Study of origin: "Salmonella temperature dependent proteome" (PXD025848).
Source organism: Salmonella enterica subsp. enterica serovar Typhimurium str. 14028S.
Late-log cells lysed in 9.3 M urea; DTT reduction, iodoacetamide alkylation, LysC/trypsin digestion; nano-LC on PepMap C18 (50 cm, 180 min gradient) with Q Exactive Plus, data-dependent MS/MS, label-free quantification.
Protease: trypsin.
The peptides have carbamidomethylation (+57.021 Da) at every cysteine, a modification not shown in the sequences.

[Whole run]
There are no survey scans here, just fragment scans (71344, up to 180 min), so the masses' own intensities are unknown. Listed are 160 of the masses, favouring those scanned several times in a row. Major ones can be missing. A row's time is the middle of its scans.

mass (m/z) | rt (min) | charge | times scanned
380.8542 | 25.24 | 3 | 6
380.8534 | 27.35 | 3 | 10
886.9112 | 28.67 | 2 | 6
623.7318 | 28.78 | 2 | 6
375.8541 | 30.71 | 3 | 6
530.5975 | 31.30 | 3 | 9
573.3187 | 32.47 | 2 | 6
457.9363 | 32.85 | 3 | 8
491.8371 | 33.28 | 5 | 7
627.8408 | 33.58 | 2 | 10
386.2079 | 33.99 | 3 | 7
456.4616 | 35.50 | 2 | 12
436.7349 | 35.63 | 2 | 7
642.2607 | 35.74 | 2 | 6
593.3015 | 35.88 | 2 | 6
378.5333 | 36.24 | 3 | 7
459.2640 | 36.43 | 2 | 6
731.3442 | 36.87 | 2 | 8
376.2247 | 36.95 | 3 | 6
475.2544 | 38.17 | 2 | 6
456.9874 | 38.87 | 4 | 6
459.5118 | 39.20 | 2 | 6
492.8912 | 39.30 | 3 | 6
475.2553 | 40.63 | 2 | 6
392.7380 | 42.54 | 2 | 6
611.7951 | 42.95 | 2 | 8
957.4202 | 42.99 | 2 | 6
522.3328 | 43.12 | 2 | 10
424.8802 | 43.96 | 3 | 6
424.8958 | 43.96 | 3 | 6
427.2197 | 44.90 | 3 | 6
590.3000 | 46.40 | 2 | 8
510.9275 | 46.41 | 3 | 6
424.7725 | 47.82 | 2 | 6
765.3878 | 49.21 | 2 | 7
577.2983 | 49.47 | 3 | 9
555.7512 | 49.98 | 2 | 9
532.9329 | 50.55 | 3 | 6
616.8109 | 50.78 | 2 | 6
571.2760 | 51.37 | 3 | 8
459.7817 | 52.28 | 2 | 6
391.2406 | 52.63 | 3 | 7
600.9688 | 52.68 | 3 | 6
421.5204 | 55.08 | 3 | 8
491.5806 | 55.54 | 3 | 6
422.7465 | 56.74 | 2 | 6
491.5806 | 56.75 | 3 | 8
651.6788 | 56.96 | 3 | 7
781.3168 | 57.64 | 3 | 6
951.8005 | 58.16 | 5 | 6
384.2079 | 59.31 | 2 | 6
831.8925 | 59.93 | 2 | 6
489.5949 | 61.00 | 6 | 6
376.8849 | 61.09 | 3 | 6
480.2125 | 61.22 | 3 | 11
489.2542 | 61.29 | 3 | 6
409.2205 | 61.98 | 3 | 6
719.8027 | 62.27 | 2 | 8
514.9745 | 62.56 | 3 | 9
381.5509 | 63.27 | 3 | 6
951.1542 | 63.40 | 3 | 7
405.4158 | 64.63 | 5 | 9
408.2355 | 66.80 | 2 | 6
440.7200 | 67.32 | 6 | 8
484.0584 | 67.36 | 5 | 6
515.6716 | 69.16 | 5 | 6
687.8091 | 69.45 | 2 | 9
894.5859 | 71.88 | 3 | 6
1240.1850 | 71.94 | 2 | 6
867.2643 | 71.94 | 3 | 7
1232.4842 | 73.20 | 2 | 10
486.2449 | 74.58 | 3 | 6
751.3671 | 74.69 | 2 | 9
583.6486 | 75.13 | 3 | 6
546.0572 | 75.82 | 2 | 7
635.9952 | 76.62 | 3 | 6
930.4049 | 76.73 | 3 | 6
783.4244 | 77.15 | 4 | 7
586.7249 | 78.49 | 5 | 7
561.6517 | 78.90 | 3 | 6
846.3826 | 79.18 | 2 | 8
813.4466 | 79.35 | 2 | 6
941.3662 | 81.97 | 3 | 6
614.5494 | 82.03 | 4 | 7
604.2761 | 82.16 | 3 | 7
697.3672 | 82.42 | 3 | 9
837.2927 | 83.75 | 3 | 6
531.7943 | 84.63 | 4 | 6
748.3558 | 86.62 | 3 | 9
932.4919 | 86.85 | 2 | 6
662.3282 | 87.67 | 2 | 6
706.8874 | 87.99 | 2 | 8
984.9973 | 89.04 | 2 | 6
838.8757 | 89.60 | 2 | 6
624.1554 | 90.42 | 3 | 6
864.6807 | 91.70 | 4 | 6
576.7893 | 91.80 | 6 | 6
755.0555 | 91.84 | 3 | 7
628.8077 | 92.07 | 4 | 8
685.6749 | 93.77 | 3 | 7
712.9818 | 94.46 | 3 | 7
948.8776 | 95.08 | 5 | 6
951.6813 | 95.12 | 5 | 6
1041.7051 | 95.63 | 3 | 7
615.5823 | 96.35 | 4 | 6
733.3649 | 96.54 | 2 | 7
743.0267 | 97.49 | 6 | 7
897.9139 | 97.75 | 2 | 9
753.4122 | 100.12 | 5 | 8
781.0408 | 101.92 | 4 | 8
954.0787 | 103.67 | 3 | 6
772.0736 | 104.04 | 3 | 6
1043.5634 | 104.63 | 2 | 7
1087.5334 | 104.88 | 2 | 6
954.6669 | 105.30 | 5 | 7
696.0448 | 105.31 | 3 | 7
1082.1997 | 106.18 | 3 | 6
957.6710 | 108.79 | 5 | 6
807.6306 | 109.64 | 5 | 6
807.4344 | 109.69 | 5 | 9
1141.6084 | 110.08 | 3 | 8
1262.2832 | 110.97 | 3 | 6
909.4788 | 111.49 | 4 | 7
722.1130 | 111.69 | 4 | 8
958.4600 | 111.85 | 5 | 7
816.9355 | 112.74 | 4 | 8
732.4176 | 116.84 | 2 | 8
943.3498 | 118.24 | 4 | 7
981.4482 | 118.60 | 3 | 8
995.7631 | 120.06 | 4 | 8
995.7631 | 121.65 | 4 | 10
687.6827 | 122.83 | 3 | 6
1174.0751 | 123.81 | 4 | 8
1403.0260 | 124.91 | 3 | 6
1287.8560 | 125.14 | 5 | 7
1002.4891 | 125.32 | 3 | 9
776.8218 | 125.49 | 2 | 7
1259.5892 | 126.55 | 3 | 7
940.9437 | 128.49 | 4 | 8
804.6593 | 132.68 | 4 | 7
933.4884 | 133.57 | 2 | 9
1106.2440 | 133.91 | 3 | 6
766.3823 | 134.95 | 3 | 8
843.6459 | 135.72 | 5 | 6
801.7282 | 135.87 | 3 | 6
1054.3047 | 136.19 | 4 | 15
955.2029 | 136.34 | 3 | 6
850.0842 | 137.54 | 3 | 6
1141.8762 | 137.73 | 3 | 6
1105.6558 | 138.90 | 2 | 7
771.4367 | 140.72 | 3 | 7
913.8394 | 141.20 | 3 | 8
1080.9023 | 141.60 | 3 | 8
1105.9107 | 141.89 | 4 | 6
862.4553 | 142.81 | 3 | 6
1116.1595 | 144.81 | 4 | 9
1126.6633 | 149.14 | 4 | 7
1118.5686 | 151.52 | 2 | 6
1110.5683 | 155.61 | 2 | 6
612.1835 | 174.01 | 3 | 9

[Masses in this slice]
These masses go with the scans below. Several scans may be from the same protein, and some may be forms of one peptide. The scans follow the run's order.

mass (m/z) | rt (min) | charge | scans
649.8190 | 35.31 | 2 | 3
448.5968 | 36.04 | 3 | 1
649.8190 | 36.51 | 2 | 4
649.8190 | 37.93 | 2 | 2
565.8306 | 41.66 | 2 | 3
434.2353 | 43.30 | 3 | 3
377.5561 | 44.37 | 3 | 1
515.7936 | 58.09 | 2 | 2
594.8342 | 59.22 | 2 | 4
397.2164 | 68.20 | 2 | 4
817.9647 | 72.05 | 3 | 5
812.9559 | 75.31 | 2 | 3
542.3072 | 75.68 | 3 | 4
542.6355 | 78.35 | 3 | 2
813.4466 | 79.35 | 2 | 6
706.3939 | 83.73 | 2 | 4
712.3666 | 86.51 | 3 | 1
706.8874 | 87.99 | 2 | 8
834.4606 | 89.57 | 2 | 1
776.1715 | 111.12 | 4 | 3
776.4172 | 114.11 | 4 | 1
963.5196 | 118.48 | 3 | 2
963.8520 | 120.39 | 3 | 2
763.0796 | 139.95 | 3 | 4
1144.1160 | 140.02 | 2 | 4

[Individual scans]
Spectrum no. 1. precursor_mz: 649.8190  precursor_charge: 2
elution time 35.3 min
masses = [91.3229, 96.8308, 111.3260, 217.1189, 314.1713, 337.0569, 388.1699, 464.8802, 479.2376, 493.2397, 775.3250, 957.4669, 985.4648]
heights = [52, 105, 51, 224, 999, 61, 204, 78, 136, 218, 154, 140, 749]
Likeliest peptide: not identified

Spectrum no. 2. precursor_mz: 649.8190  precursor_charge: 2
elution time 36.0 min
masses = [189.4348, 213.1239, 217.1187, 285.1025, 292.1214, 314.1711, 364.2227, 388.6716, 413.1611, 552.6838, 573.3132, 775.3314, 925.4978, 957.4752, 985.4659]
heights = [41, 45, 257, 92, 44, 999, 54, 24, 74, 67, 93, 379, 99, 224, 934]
Likeliest peptide: none found

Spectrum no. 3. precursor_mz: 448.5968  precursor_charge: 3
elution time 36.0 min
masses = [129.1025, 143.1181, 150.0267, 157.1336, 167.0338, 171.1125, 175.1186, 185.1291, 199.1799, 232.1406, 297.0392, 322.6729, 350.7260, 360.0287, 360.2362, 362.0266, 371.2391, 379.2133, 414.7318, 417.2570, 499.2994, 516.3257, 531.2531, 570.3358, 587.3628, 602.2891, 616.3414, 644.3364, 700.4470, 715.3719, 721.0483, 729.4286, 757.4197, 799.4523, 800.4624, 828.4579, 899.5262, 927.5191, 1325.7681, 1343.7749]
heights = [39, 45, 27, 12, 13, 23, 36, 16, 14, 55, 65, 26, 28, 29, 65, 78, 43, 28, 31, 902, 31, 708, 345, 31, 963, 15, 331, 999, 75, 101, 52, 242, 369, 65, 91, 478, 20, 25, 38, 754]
Likeliest peptide: STRGEIIAVGKGR
Est. probability: 0.99
Ion assignments: 175.1186 -> y1+, 232.1406 -> y2+, 360.2362 -> y3+, 417.2570 -> y4+, 516.3257 -> y5+, 587.3628 -> y6+, 700.4470 -> y7+, 350.7260 -> y7++, 531.2531 -> b5+, 644.3364 -> b6+, 322.6729 -> b6++, 757.4197 -> b7+, 379.2133 -> b7++, 828.4579 -> b8+, 414.7318 -> b8++, 927.5191 -> b9+, 499.2994 -> y5-NH3+, 570.3358 -> y6-NH3+, 616.3414 -> a6+, 729.4286 -> a7+, 800.4624 -> a8+, 899.5262 -> a9+, 1343.7749 -> precursor+, 143.1181 -> int AV-CO, 157.1336 -> int IA-CO, 171.1125 -> int AV, 185.1291 -> int IA

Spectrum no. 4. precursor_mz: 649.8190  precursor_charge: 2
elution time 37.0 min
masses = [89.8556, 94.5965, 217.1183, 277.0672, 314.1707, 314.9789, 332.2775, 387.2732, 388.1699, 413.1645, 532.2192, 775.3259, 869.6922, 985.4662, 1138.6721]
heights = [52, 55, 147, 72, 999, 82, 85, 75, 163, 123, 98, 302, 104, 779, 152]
Likeliest peptide: not identified

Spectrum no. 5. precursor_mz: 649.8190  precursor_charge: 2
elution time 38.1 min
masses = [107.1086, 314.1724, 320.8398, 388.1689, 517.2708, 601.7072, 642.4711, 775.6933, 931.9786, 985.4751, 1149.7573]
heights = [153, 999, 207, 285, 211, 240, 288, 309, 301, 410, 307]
Likeliest peptide: unassigned

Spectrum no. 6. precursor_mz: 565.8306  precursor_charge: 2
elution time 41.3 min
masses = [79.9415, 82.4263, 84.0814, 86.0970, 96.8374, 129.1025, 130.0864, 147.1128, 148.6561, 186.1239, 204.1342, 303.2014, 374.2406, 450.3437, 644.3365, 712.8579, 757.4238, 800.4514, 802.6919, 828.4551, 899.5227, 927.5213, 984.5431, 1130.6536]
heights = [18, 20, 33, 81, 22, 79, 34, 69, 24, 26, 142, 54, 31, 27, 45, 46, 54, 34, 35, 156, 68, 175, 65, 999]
Against scan 3, this peptide measures about 213.12 Da lighter. The peaks in common include scan 3's b6+, b7+, b8+ and b9+. Moved by the same mass: that scan's y3+ to 147.1128 (y1+ here), y4+ to 204.1342 (y2+ here), y5+ to 303.2014 (y3+ here), y6+ to 374.2406 (y4+ here).
Likeliest peptide: STRGEIIAVGK
Est. probability: 0.99
Ion assignments: 147.1128 -> y1+, 204.1342 -> y2+, 303.2014 -> y3+, 374.2406 -> y4+, 644.3365 -> b6+, 757.4238 -> b7+, 828.4551 -> b8+, 927.5213 -> b9+, 984.5431 -> b10+, 129.1025 -> y1-H2O+, 130.0864 -> y1-NH3+, 186.1239 -> y2-H2O+, 1130.6536 -> precursor+, 84.0814 -> immonium K-NH3, 86.0970 -> immonium L/I

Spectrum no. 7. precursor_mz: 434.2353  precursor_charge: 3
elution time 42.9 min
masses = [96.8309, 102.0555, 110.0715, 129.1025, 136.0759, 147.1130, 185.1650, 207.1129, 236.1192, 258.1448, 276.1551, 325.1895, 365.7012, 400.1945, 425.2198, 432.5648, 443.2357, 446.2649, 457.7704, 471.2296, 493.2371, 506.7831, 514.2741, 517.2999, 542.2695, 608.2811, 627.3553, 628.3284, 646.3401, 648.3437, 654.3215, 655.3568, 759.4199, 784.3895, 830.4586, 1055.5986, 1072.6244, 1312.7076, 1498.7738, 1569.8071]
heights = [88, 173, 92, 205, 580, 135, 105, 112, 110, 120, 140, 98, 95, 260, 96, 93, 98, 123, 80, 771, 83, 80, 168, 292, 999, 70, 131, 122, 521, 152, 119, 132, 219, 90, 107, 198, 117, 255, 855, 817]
Likeliest peptide: RDQAAIEAGIEK
Est. probability: 0.99
Ion assignments: 147.1130 -> y1+, 276.1551 -> y2+, 446.2649 -> y4+, 517.2999 -> y5+, 646.3401 -> y6+, 759.4199 -> y7+, 830.4586 -> y8+, 400.1945 -> b3+, 471.2296 -> b4+, 236.1192 -> b4++, 542.2695 -> b5+, 655.3568 -> b6+, 784.3895 -> b7+, 129.1025 -> y1-H2O+, 258.1448 -> y2-H2O+, 628.3284 -> y6-H2O+, 443.2357 -> a4+, 514.2741 -> a5+, 627.3553 -> a6+, 102.0555 -> immonium E

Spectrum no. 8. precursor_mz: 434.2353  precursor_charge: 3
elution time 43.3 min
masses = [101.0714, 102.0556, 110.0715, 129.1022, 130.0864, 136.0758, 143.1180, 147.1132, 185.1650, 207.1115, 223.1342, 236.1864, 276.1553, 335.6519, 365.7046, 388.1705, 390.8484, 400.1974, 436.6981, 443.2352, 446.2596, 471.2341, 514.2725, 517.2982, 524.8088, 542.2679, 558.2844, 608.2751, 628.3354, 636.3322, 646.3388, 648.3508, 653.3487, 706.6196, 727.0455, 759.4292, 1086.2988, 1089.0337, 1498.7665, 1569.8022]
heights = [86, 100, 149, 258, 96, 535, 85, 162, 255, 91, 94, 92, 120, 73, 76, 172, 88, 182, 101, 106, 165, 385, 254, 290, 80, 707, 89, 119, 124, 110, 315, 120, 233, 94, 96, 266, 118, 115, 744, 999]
The same precursor as scan 7 and at about the same time. The peaks in common include scan 7's b4+, b5+, y1+, y2+, y4+, y5+, y6+ and y7+.
Likeliest peptide: RDQAAIEAGIEK
Est. probability: 0.99
Ion assignments: 147.1132 -> y1+, 276.1553 -> y2+, 446.2596 -> y4+, 517.2982 -> y5+, 646.3388 -> y6+, 759.4292 -> y7+, 400.1974 -> b3+, 471.2341 -> b4+, 542.2679 -> b5+, 129.1022 -> y1-H2O+, 130.0864 -> y1-NH3+, 628.3354 -> y6-H2O+, 443.2352 -> a4+, 514.2725 -> a5+, 101.0714 -> immonium Q, 102.0556 -> immonium E

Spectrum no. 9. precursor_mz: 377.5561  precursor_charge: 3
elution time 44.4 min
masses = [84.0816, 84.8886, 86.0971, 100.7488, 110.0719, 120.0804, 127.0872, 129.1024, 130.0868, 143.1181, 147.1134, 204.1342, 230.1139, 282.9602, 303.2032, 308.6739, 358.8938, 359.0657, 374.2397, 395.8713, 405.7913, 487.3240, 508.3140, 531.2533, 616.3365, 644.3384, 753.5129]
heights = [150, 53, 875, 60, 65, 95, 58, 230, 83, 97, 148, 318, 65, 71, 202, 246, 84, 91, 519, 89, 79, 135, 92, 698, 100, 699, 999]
The same neutral mass as scan 6, in a different charge state, but 3 min later. Recurring here: that scan's b6+, y1+, y2+, y3+ and y4+.
Likeliest peptide: STRGEIIAVGK
Est. probability: 0.99
Ion assignments: 147.1134 -> y1+, 204.1342 -> y2+, 303.2032 -> y3+, 374.2397 -> y4+, 487.3240 -> y5+, 531.2533 -> b5+, 644.3384 -> b6+, 129.1024 -> y1-H2O+, 130.0868 -> y1-NH3+, 84.0816 -> immonium K-NH3, 86.0971 -> immonium L/I

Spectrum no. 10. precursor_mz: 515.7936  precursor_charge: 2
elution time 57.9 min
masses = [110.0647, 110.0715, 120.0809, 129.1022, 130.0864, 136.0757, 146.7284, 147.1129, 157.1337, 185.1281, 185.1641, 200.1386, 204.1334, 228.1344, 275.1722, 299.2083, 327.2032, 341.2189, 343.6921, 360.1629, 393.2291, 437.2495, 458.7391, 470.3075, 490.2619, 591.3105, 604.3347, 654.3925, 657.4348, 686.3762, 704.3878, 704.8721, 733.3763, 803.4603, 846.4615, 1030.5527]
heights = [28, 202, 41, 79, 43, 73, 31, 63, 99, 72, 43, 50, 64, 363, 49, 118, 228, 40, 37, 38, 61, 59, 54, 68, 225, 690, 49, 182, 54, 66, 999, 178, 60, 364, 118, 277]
Likeliest peptide: GGIVLTGSAAGK
Est. probability: 0.90
Ion assignments: 147.1129 -> y1+, 204.1334 -> y2+, 275.1722 -> y3+, 490.2619 -> y6+, 591.3105 -> y7+, 704.3878 -> y8+, 803.4603 -> y9+, 228.1344 -> b3+, 327.2032 -> b4+, 129.1022 -> y1-H2O+, 130.0864 -> y1-NH3+, 343.6921 -> y8-H2O++, 393.2291 -> y9-H2O++, 200.1386 -> a3+, 299.2083 -> a4+

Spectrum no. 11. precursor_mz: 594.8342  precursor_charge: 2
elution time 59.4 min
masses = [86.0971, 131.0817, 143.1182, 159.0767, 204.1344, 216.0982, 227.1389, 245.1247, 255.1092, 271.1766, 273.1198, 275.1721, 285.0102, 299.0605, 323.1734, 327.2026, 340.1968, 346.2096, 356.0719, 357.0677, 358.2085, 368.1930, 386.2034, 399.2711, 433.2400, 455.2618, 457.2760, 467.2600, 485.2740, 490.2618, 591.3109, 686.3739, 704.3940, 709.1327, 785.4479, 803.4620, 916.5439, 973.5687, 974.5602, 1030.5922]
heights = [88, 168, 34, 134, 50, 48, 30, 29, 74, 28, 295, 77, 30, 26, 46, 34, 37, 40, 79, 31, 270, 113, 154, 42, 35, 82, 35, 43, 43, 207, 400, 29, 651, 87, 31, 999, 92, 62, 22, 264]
Compared with scan 10, the neutral mass is about 158.08 Da heavier. Recurring here: that scan's y2+, y3+, y6+, y7+, y8+ and y9+. Moved by the same mass: that scan's b4+ to 485.2740 (b6+ here).
Likeliest peptide: SAGGIVLTGSAAGK
Est. probability: 0.99
Ion assignments: 204.1344 -> y2+, 275.1721 -> y3+, 346.2096 -> y4+, 433.2400 -> y5+, 490.2618 -> y6+, 591.3109 -> y7+, 704.3940 -> y8+, 803.4620 -> y9+, 916.5439 -> y10+, 973.5687 -> y11+, 1030.5922 -> y12+, 159.0767 -> b2+, 216.0982 -> b3+, 273.1198 -> b4+, 386.2034 -> b5+, 485.2740 -> b6+, 785.4479 -> y9-H2O+, 255.1092 -> b4-H2O+, 368.1930 -> b5-H2O+, 467.2600 -> b6-H2O+, 131.0817 -> a2+, 245.1247 -> a4+, 358.2085 -> a5+, 457.2760 -> a6+, 327.2026 -> int GGIV, 86.0971 -> immonium L/I

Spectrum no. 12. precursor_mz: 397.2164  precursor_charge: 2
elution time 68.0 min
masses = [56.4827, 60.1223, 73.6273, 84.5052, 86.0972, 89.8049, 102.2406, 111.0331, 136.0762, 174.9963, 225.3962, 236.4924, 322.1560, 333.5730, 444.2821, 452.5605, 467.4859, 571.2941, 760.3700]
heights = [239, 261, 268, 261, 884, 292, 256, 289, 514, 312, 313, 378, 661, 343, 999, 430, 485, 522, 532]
Likeliest peptide: no reliable match

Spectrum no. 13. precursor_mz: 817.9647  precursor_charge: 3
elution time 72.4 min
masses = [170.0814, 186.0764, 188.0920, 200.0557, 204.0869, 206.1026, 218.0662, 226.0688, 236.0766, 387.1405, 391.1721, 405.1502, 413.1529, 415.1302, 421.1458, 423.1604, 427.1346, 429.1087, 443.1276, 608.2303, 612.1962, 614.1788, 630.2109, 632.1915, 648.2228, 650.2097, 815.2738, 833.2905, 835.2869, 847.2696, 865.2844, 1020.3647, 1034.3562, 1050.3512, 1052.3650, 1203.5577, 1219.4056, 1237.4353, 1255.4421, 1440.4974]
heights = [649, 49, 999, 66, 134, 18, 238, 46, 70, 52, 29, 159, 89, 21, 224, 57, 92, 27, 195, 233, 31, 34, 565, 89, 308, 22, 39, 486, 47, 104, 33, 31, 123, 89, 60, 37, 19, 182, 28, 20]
Likeliest peptide: no reliable match

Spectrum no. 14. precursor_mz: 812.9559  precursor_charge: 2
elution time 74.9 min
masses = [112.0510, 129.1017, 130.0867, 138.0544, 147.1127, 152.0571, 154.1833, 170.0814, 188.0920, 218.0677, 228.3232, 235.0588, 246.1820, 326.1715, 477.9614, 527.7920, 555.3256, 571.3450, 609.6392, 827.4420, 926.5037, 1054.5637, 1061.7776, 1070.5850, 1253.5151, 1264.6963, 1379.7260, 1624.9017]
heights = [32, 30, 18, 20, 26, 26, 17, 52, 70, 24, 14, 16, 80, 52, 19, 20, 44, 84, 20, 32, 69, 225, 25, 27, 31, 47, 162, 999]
Likeliest peptide: GRILDNGTVQPLDVK
Est. probability: 0.99
Ion assignments: 147.1127 -> y1+, 246.1820 -> y2+, 571.3450 -> y5+, 1070.5850 -> y10+, 555.3256 -> b5+, 827.4420 -> b8+, 926.5037 -> b9+, 1054.5637 -> b10+, 1264.6963 -> b12+, 1379.7260 -> b13+, 129.1017 -> y1-H2O+, 130.0867 -> y1-NH3+, 1624.9017 -> precursor+, 326.1715 -> int PLD

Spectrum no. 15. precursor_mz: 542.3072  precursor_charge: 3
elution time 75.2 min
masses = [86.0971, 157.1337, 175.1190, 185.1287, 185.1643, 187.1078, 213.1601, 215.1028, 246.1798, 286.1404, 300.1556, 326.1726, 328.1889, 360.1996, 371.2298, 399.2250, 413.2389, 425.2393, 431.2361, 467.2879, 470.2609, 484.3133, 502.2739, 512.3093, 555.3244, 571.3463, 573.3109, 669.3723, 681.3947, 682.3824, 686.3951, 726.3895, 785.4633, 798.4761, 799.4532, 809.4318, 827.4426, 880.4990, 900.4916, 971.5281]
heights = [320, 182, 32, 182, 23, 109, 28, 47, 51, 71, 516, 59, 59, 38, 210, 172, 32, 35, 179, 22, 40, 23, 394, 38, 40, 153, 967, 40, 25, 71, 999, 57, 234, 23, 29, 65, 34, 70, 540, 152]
The same neutral mass as scan 14, in a different charge state and at about the same time. Recurring here: scan 14's b5+, b8+, y2+ and y5+.
Likeliest peptide: GRILDNGTVQPLDVK
Est. probability: 0.90
Ion assignments: 246.1798 -> y2+, 571.3463 -> y5+, 798.4761 -> y7+, 555.3244 -> b5+, 669.3723 -> b6+, 726.3895 -> b7+, 827.4426 -> b8+, 681.3947 -> y6-H2O+, 682.3824 -> y6-NH3+, 470.2609 -> y9-NH3++, 809.4318 -> b8-H2O+, 86.0971 -> immonium L/I
Further peaks fit a co-eluting peptide: LADVLAAANAR, charge 2, m/z 542.81; its peaks: 175.1190 -> y1+, 185.1287 -> b2+, 300.1556 -> b3+, 360.1996 -> y3+, 399.2250 -> b4+, 431.2361 -> y4+, 502.2739 -> y5+, 512.3093 -> b5+, 573.3109 -> y6+, 686.3951 -> y7+, 785.4633 -> y8+, 900.4916 -> y9+, 971.5281 -> y10+

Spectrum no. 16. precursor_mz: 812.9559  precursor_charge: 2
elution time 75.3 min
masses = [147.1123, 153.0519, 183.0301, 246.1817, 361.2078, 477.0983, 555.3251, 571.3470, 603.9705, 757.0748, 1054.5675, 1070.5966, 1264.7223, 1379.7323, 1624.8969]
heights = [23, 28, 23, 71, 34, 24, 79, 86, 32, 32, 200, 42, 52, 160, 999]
The same precursor as scan 14 and at about the same time. Shared peaks include scan 14's b5+, b10+, b12+, b13+, y1+, y2+, y5+ and y10+.
Likeliest peptide: GRILDNGTVQPLDVK
Est. probability: 0.90
Ion assignments: 147.1123 -> y1+, 246.1817 -> y2+, 361.2078 -> y3+, 571.3470 -> y5+, 1070.5966 -> y10+, 555.3251 -> b5+, 1054.5675 -> b10+, 1264.7223 -> b12+, 1379.7323 -> b13+, 1624.8969 -> precursor+

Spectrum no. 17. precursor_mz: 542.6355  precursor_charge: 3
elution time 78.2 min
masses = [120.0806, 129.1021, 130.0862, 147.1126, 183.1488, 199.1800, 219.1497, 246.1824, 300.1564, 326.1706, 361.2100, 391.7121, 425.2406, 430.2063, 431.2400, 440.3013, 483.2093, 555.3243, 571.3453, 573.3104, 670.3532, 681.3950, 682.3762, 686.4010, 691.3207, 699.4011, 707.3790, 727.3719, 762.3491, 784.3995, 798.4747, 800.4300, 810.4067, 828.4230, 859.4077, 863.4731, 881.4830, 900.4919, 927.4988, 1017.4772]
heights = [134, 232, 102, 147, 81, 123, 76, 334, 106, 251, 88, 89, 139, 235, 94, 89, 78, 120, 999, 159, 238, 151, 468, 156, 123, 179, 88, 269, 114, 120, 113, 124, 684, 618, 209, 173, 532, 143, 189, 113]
Relative to scan 15, the neutral mass is about 0.98 Da heavier. The peaks in common include scan 15's b5+, y2+, y5+ and y7+. Shifted by that mass: scan 15's b6+ to 670.3532, b7+ to 727.3719, b8+ to 828.4230.
Likeliest peptide: GRILDN(+0.98)GTVQPLDVK
Est. probability: 0.99
Ion assignments: 147.1126 -> y1+, 246.1824 -> y2+, 361.2100 -> y3+, 571.3453 -> y5+, 699.4011 -> y6+, 798.4747 -> y7+, 440.3013 -> b4+, 555.3243 -> b5+, 670.3532 -> b6+, 727.3719 -> b7+, 828.4230 -> b8+, 927.4988 -> b9+, 129.1021 -> y1-H2O+, 130.0862 -> y1-NH3+, 681.3950 -> y6-H2O+, 682.3762 -> y6-NH3+, 810.4067 -> b8-H2O+, 800.4300 -> a8+, 326.1706 -> int PLD, 425.2406 -> int PLDV

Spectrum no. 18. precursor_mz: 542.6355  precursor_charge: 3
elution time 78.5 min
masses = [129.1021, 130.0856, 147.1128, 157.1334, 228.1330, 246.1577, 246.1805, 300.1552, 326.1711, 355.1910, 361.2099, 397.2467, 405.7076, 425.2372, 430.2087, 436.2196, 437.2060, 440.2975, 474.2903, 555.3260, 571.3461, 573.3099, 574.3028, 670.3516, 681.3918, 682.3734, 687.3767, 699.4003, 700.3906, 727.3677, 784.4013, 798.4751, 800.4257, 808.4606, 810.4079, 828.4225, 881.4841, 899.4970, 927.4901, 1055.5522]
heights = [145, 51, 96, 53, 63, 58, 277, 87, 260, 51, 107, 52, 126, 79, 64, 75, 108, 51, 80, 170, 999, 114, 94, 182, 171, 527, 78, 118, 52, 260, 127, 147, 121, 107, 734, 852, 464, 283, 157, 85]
The same precursor as scan 17 and at about the same time. Recurring here: that scan's b8+, b9+, y1+, y2+, y3+, y5+, y6+ and y7+.
Likeliest peptide: GRILDN(+0.98)GTVQPLDVK
Est. probability: 0.99
Ion assignments: 147.1128 -> y1+, 246.1805 -> y2+, 361.2099 -> y3+, 474.2903 -> y4+, 571.3461 -> y5+, 699.4003 -> y6+, 798.4751 -> y7+, 440.2975 -> b4+, 555.3260 -> b5+, 670.3516 -> b6+, 727.3677 -> b7+, 828.4225 -> b8+, 927.4901 -> b9+, 1055.5522 -> b10+, 129.1021 -> y1-H2O+, 130.0856 -> y1-NH3+, 681.3918 -> y6-H2O+, 682.3734 -> y6-NH3+, 355.1910 -> b7-H2O++, 810.4079 -> b8-H2O+, 405.7076 -> b8-H2O++, 800.4257 -> a8+, 899.4970 -> a9+, 228.1330 -> int VQ, 326.1711 -> int PLD, 425.2372 -> int PLDV

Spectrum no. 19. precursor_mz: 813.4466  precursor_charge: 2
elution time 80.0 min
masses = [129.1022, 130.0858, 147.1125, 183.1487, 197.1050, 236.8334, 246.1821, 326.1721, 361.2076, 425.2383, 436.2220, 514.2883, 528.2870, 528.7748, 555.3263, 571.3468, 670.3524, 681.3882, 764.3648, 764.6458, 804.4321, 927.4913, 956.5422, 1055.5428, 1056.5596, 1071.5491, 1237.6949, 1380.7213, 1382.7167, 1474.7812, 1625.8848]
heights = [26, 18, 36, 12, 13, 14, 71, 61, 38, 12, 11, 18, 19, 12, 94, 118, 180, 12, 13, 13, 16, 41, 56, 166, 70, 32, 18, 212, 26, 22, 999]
Same neutral mass as scan 17, at another charge, but 2 min later. Shared peaks include scan 17's b5+, b6+, b9+, y1+, y2+, y3+ and y5+.
Likeliest peptide: GRILDN(+0.98)GTVQPLDVK
Est. probability: 0.99
Ion assignments: 147.1125 -> y1+, 246.1821 -> y2+, 361.2076 -> y3+, 571.3468 -> y5+, 956.5422 -> y9+, 555.3263 -> b5+, 670.3524 -> b6+, 927.4913 -> b9+, 1055.5428 -> b10+, 528.2870 -> b10++, 1380.7213 -> b13+, 129.1022 -> y1-H2O+, 130.0858 -> y1-NH3+, 681.3882 -> y6-H2O+, 197.1050 -> b2-NH3+, 804.4321 -> precursor-H2O++, 1625.8848 -> precursor+, 326.1721 -> int PLD, 425.2383 -> int PLDV

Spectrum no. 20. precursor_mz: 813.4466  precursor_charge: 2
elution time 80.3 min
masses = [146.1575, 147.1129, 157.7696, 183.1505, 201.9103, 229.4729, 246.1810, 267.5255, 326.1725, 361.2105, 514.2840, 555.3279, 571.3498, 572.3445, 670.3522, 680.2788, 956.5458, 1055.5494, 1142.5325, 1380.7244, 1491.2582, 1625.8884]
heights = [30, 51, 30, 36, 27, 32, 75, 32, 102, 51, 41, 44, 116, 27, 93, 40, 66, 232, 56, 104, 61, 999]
Same precursor as scan 19 and at about the same time. Recurring here: scan 19's b6+, b10+, b13+, y1+, y2+, y3+, y5+ and y9+.
Likeliest peptide: GRILDN(+0.98)GTVQPLDVK
Est. probability: 0.90
Ion assignments: 147.1129 -> y1+, 246.1810 -> y2+, 361.2105 -> y3+, 571.3498 -> y5+, 956.5458 -> y9+, 555.3279 -> b5+, 670.3522 -> b6+, 1055.5494 -> b10+, 1380.7244 -> b13+, 1625.8884 -> precursor+, 326.1725 -> int PLD

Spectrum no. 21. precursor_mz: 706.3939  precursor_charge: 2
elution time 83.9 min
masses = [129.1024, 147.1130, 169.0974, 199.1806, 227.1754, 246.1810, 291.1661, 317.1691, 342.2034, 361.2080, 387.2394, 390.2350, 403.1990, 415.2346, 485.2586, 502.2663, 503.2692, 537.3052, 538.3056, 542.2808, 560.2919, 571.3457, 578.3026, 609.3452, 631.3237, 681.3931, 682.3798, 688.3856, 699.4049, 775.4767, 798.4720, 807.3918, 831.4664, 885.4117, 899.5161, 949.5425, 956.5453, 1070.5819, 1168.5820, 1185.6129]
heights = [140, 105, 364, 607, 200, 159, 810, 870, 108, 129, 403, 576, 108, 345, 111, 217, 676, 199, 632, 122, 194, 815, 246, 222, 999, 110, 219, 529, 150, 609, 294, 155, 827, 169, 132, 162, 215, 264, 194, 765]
Against scan 14, this peptide measures about 213.12 Da lighter. Recurring here: that scan's y1+, y2+, y5+ and y10+. Moved by the same mass: that scan's b5+ to 342.2034 (b3+ here).
Likeliest peptide: ILDNGTVQPLDVK
Est. probability: 0.99
Ion assignments: 147.1130 -> y1+, 246.1810 -> y2+, 361.2080 -> y3+, 571.3457 -> y5+, 699.4049 -> y6+, 798.4720 -> y7+, 899.5161 -> y8+, 956.5453 -> y9+, 1070.5819 -> y10+, 1185.6129 -> y11+, 227.1754 -> b2+, 342.2034 -> b3+, 129.1024 -> y1-H2O+, 681.3931 -> y6-H2O+, 682.3798 -> y6-NH3+, 1168.5820 -> y11-NH3+, 199.1806 -> a2+

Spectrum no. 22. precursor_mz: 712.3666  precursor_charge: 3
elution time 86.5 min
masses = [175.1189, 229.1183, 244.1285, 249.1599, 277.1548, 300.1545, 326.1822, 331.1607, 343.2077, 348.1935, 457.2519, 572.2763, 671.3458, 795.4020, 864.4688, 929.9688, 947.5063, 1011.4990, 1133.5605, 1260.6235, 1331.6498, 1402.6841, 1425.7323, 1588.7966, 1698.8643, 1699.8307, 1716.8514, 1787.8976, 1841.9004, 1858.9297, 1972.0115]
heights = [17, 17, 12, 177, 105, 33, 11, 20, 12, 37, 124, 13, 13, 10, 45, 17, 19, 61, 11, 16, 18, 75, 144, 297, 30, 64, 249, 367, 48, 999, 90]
Likeliest peptide: YLAAQYGQNRLWVDNPAR
Est. probability: 0.50
Runners-up: YLAAQYGQNRIWVDNPAR, probability 0.50
Ion assignments (first sequence): 175.1189 -> y1+, 343.2077 -> y3+, 457.2519 -> y4+, 572.2763 -> y5+, 671.3458 -> y6+, 1425.7323 -> y12+, 1588.7966 -> y13+, 1716.8514 -> y14+, 1787.8976 -> y15+, 1858.9297 -> y16+, 929.9688 -> y16++, 1972.0115 -> y17+, 277.1548 -> b2+, 348.1935 -> b3+, 326.1822 -> y3-NH3+, 1699.8307 -> y14-NH3+, 1841.9004 -> y16-NH3+, 249.1599 -> a2+

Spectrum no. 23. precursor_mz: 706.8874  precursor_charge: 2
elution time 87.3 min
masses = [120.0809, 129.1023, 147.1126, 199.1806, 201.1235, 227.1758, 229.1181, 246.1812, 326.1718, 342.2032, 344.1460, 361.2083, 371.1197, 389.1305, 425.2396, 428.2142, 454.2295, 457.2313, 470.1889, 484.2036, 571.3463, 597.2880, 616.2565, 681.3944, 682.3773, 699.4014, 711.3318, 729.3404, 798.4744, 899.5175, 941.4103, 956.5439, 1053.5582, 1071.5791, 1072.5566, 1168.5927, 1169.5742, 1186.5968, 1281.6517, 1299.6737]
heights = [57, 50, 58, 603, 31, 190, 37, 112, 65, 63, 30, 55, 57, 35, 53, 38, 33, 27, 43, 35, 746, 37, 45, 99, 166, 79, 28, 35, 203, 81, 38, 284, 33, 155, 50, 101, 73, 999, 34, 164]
Compared with scan 21, this peptide measures about 0.99 Da heavier. Recurring here: that scan's y1+, y2+, y3+, y5+, y6+, y7+, y8+ and y9+. Shifted by that mass: scan 21's y10+ to 1071.5791, y11+ to 1186.5968.
Likeliest peptide: ILDN(+0.98)GTVQPLDVK
Est. probability: 0.99
Ion assignments: 147.1126 -> y1+, 246.1812 -> y2+, 361.2083 -> y3+, 571.3463 -> y5+, 699.4014 -> y6+, 798.4744 -> y7+, 899.5175 -> y8+, 956.5439 -> y9+, 1071.5791 -> y10+, 1186.5968 -> y11+, 1299.6737 -> y12+, 227.1758 -> b2+, 342.2032 -> b3+, 457.2313 -> b4+, 129.1023 -> y1-H2O+, 681.3944 -> y6-H2O+, 682.3773 -> y6-NH3+, 1053.5582 -> y10-H2O+, 1168.5927 -> y11-H2O+, 1169.5742 -> y11-NH3+, 597.2880 -> b6-H2O+, 199.1806 -> a2+, 201.1235 -> int TV, 229.1181 -> int LD, 326.1718 -> int PLD, 344.1460 -> int LDN(+0.98), 389.1305 -> int DN(+0.98)GT, 425.2396 -> int PLDV, 454.2295 -> int QPLD

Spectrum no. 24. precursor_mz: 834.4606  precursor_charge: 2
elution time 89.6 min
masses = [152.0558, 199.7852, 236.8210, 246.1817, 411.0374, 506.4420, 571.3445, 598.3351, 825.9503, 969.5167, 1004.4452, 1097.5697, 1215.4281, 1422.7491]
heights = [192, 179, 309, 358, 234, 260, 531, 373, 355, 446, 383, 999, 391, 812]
Likeliest peptide: (+43.01)-GRILDNGTVQPLDVK
Est. probability: 0.30
Runners-up: another sequence or form, probability 0.70
Ion assignments: 246.1817 -> y2+, 571.3445 -> y5+, 598.3351 -> b5+, 969.5167 -> b9+, 1097.5697 -> b10+, 1422.7491 -> b13+, 825.9503 -> precursor-NH3++

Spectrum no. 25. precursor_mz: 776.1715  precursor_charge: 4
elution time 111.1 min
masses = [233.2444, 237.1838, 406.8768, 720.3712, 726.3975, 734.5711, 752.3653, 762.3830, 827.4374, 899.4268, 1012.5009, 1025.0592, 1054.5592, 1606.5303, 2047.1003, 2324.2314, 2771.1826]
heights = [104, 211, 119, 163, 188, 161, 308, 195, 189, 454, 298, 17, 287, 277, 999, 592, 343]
Likeliest peptide: GRILDNGTVQPLDVKVGDIVIFNDGYGVK
Est. probability: 0.60
Runners-up: another sequence or form, probability 0.40
Ion assignments: 752.3653 -> y7+, 899.4268 -> y8+, 1012.5009 -> y9+, 726.3975 -> b7+, 827.4374 -> b8+, 1054.5592 -> b10+

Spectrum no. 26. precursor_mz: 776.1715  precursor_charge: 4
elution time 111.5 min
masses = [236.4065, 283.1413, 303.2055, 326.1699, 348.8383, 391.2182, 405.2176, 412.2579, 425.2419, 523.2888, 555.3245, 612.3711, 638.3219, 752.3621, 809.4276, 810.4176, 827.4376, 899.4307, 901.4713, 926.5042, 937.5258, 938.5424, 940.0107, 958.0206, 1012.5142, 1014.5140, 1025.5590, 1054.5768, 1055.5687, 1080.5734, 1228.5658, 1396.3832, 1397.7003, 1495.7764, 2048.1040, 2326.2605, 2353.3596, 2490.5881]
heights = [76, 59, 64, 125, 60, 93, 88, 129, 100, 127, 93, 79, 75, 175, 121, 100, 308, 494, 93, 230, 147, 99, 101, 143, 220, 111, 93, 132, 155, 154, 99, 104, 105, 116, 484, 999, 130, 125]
Against scan 15, this peptide measures about 1476.76 Da heavier. The peaks in common include scan 15's b5+ and b8+. Shifted by that mass: that scan's y5+ to 2048.1040 (y19+ here).
Likeliest peptide: GRILDNGTVQPLDVKVGDIVIFNDGYGVK
Est. probability: 0.90
Ion assignments: 303.2055 -> y3+, 523.2888 -> y5+, 638.3219 -> y6+, 752.3621 -> y7+, 899.4307 -> y8+, 1012.5142 -> y9+, 1495.7764 -> y14+, 2048.1040 -> y19+, 555.3245 -> b5+, 827.4376 -> b8+, 926.5042 -> b9+, 1054.5768 -> b10+, 809.4276 -> b8-H2O+, 810.4176 -> b8-NH3+, 405.2176 -> b8-H2O++, 326.1699 -> int PLD, 425.2419 -> int PLDV

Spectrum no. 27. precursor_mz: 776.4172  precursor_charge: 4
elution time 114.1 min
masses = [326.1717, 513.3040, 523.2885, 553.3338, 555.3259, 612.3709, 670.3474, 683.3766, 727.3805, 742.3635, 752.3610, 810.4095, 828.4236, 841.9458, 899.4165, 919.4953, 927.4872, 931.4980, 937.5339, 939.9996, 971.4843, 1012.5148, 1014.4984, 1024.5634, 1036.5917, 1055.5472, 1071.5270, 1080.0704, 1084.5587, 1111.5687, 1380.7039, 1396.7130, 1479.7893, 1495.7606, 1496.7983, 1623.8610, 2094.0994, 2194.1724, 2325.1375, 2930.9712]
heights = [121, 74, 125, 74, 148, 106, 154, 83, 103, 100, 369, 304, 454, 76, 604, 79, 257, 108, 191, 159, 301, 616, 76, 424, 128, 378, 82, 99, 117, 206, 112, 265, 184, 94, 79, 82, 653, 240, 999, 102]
Against scan 26, this peptide measures about 0.98 Da heavier. The peaks in common include scan 26's b5+, y5+, y7+, y8+, y9+ and y14+. Shifted by that mass: scan 26's b8+ to 828.4236, b9+ to 927.4872, b10+ to 1055.5472.
Likeliest peptide: GRILDN(+0.98)GTVQPLDVKVGDIVIFNDGYGVK
Est. probability: 0.98
Ion assignments: 523.2885 -> y5+, 752.3610 -> y7+, 899.4165 -> y8+, 1012.5148 -> y9+, 1111.5687 -> y10+, 1396.7130 -> y13+, 1495.7606 -> y14+, 1623.8610 -> y15+, 919.4953 -> y17++, 1024.5634 -> y19++, 683.3766 -> y19+++, 555.3259 -> b5+, 670.3474 -> b6+, 727.3805 -> b7+, 828.4236 -> b8+, 927.4872 -> b9+, 1055.5472 -> b10+, 1380.7039 -> b13+, 1479.7893 -> b14+, 939.9996 -> b18++, 1080.0704 -> y20-NH3++, 810.4095 -> b8-H2O+, 931.4980 -> b18-NH3++, 326.1717 -> int PLD, 553.3338 -> int PLDVK

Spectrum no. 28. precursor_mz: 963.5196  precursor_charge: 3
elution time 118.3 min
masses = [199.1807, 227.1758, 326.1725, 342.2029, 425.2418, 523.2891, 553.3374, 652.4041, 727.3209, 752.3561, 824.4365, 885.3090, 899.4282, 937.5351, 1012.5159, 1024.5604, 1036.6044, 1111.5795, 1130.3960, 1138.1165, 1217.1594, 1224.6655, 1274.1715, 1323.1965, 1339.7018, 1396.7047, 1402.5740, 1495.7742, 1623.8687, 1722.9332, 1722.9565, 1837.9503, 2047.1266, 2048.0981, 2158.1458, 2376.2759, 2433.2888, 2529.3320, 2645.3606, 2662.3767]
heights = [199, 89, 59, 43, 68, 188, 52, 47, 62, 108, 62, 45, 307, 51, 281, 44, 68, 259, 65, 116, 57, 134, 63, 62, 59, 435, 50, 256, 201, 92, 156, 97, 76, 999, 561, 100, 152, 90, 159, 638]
Against scan 26, this peptide measures about 213.12 Da lighter. The peaks in common include scan 26's y5+, y7+, y8+, y9+, y14+ and y19+. Moved by the same mass: scan 26's b5+ to 342.2029 (b3+ here).
Likeliest peptide: ILDNGTVQPLDVKVGDIVIFNDGYGVK
Est. probability: 0.99
Ion assignments: 523.2891 -> y5+, 752.3561 -> y7+, 899.4282 -> y8+, 1012.5159 -> y9+, 1111.5795 -> y10+, 1224.6655 -> y11+, 1339.7018 -> y12+, 1396.7047 -> y13+, 1495.7742 -> y14+, 1623.8687 -> y15+, 1722.9332 -> y16+, 1837.9503 -> y17+, 2048.0981 -> y19+, 1024.5604 -> y19++, 1138.1165 -> y21++, 2376.2759 -> y22+, 2433.2888 -> y23+, 1217.1594 -> y23++, 1274.1715 -> y24++, 2662.3767 -> y25+, 227.1758 -> b2+, 342.2029 -> b3+, 2158.1458 -> y20-H2O+, 2529.3320 -> y24-H2O+, 2645.3606 -> y25-NH3+, 1323.1965 -> y25-NH3++, 824.4365 -> b16-NH3++, 199.1807 -> a2+, 326.1725 -> int PLD, 425.2418 -> int PLDV, 553.3374 -> int PLDVK, 652.4041 -> int PLDVKV
Further peaks fit a co-eluting peptide: SDAPDLGAAGGMGGMGGMGGMM, charge 2, m/z 964.38; its peaks: 727.3209 -> b8+, 885.3090 -> y10+, 1130.3960 -> y13+, 1402.5740 -> b17+

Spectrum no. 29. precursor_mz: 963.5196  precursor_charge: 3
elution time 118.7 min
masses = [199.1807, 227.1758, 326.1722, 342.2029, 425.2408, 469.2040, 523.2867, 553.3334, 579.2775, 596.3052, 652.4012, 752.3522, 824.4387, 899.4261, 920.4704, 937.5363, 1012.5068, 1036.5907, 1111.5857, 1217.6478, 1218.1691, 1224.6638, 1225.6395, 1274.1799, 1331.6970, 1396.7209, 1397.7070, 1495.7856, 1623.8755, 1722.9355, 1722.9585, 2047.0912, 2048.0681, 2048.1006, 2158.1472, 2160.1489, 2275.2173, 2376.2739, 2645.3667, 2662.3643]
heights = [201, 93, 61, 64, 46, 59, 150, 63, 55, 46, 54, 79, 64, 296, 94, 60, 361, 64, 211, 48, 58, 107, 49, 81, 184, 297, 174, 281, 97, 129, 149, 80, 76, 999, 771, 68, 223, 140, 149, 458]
Same precursor as scan 28 and at about the same time. Shared peaks include that scan's y13+, y14+, y15+, y16+, y19+, y22+, y24++ and y25+.
Likeliest peptide: ILDNGTVQPLDVKVGDIVIFNDGYGVK
Est. probability: 0.99
Ion assignments: 523.2867 -> y5+, 752.3522 -> y7+, 899.4261 -> y8+, 1012.5068 -> y9+, 1111.5857 -> y10+, 1224.6638 -> y11+, 1396.7209 -> y13+, 1495.7856 -> y14+, 1623.8755 -> y15+, 1722.9355 -> y16+, 2048.1006 -> y19+, 2275.2173 -> y21+, 2376.2739 -> y22+, 1274.1799 -> y24++, 2662.3643 -> y25+, 1331.6970 -> y25++, 227.1758 -> b2+, 342.2029 -> b3+, 2158.1472 -> y20-H2O+, 2645.3667 -> y25-NH3+, 596.3052 -> b6-H2O+, 920.4704 -> b9-H2O+, 824.4387 -> b16-NH3++, 199.1807 -> a2+, 326.1722 -> int PLD, 425.2408 -> int PLDV, 553.3334 -> int PLDVK, 652.4012 -> int PLDVKV

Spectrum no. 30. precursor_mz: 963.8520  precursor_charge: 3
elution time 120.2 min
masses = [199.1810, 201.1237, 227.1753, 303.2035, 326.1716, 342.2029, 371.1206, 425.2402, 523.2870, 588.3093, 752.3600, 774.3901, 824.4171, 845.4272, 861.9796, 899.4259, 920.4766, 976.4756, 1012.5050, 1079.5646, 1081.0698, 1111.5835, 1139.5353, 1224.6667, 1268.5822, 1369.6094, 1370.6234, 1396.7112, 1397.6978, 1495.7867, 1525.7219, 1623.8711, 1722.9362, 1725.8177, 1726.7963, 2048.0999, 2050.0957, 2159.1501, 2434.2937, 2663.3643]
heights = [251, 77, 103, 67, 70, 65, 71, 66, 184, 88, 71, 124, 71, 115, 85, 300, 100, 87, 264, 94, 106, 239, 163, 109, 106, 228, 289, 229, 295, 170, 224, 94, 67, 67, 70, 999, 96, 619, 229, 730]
Likeliest peptide: ILDNGTVQPLDVKVGDIVIFNDGYGVK with an M+1 precursor
Est. probability: 0.55
Runners-up: ILDN(+0.98)GTVQPLDVKVGDIVIFNDGYGVK, probability 0.35
Ion assignments (first sequence): 303.2035 -> y3+, 523.2870 -> y5+, 752.3600 -> y7+, 899.4259 -> y8+, 1012.5050 -> y9+, 1111.5835 -> y10+, 1224.6667 -> y11+, 1396.7112 -> y13+, 1495.7867 -> y14+, 1623.8711 -> y15+, 1722.9362 -> y16+, 861.9796 -> y16++, 2048.0999 -> y19+, 227.1753 -> b2+, 342.2029 -> b3+, 2159.1501 -> y20-NH3+, 1079.5646 -> y20-H2O++, 824.4171 -> b8-NH3+, 920.4766 -> b9-H2O+, 199.1810 -> a2+, 201.1237 -> int TV, 326.1716 -> int PLD, 425.2402 -> int PLDV

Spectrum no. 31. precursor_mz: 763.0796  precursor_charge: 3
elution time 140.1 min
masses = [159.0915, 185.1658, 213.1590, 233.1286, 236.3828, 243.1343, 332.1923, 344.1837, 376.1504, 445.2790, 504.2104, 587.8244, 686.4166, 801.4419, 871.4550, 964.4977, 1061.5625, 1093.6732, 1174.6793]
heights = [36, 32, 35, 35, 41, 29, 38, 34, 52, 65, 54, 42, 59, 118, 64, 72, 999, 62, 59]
Likeliest peptide: VLWTLEELELPYDQILAGGK
Est. probability: 0.90
Ion assignments: 332.1923 -> y4+, 445.2790 -> y5+, 686.4166 -> y7+, 801.4419 -> y8+, 964.4977 -> y9+, 1061.5625 -> y10+, 587.8244 -> y11++, 213.1590 -> b2+, 871.4550 -> b7+, 185.1658 -> a2+, 243.1343 -> int LE, 376.1504 -> int PYD, 504.2104 -> int PYDQ, 159.0915 -> immonium W

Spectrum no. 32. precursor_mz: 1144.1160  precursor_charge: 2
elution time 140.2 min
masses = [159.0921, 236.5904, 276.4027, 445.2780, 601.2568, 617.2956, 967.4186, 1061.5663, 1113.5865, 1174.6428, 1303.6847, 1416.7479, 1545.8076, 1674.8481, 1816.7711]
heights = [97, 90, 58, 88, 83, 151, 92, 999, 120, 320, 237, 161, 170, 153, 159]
Likeliest peptide: VLWTLEELELPYDQILAGGK
Est. probability: 0.90
Ion assignments: 445.2780 -> y5+, 1061.5663 -> y10+, 1174.6428 -> y11+, 1303.6847 -> y12+, 1416.7479 -> y13+, 1545.8076 -> y14+, 1674.8481 -> y15+, 1113.5865 -> b9+, 159.0921 -> immonium W

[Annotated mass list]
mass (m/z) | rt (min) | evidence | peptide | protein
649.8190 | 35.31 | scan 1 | unassigned | -
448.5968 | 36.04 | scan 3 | STRGEIIAVGKGR | groES
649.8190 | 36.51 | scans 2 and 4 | unassigned | -
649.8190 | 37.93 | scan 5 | unassigned | -
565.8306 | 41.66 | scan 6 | STRGEIIAVGK | groES
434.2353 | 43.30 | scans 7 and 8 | RDQAAIEAGIEK | yliJ
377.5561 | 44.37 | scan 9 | STRGEIIAVGK | groES
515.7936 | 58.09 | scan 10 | GGIVLTGSAAGK | groES
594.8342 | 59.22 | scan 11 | SAGGIVLTGSAAGK | groES
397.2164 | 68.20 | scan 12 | unassigned | -
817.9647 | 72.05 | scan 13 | unassigned | -
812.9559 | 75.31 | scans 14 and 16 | GRILDNGTVQPLDVK | groES
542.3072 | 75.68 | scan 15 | GRILDNGTVQPLDVK | groES
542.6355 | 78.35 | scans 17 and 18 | GRILDN(+0.98)GTVQPLDVK | groES
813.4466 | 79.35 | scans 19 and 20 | GRILDN(+0.98)GTVQPLDVK | groES
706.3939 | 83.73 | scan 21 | ILDNGTVQPLDVK | groES
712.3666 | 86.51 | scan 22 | YLAAQYGQNRLWVDNPAR (I or L uncertain) | yliJ
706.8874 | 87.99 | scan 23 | ILDN(+0.98)GTVQPLDVK | groES
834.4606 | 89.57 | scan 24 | (+43.01)-GRILDNGTVQPLDVK (only a guess) | groES, if the peptide is right
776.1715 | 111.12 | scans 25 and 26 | GRILDNGTVQPLDVKVGDIVIFNDGYGVK | groES
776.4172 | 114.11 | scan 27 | GRILDN(+0.98)GTVQPLDVKVGDIVIFNDGYGVK | groES
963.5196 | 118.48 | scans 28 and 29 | ILDNGTVQPLDVKVGDIVIFNDGYGVK | groES
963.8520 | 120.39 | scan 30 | ILDNGTVQPLDVKVGDIVIFNDGYGVK with an M+1 precursor (modification uncertain) | groES
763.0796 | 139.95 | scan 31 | VLWTLEELELPYDQILAGGK | yliJ
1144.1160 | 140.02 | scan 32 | VLWTLEELELPYDQILAGGK | yliJ

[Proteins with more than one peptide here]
- Scans 3, 6, 9, 10, 11, 14, 15, 16, 17, 18, 19, 20, 21, 23, 26, 27, 28, 29 and 30: 8 peptides of Co-chaperonin GroES (groES, P0A1D5). These scans cover residues 21-74 of its 97 residues. Scans 24 and 25 may belong here too.
- Scans 7, 8, 22, 31 and 32: 3 peptides of Glutathione S-transferase GstB (yliJ, A0A0F6AZ33). These scans cover residues 16-35, 74-91 and 125-136 of its 208 residues.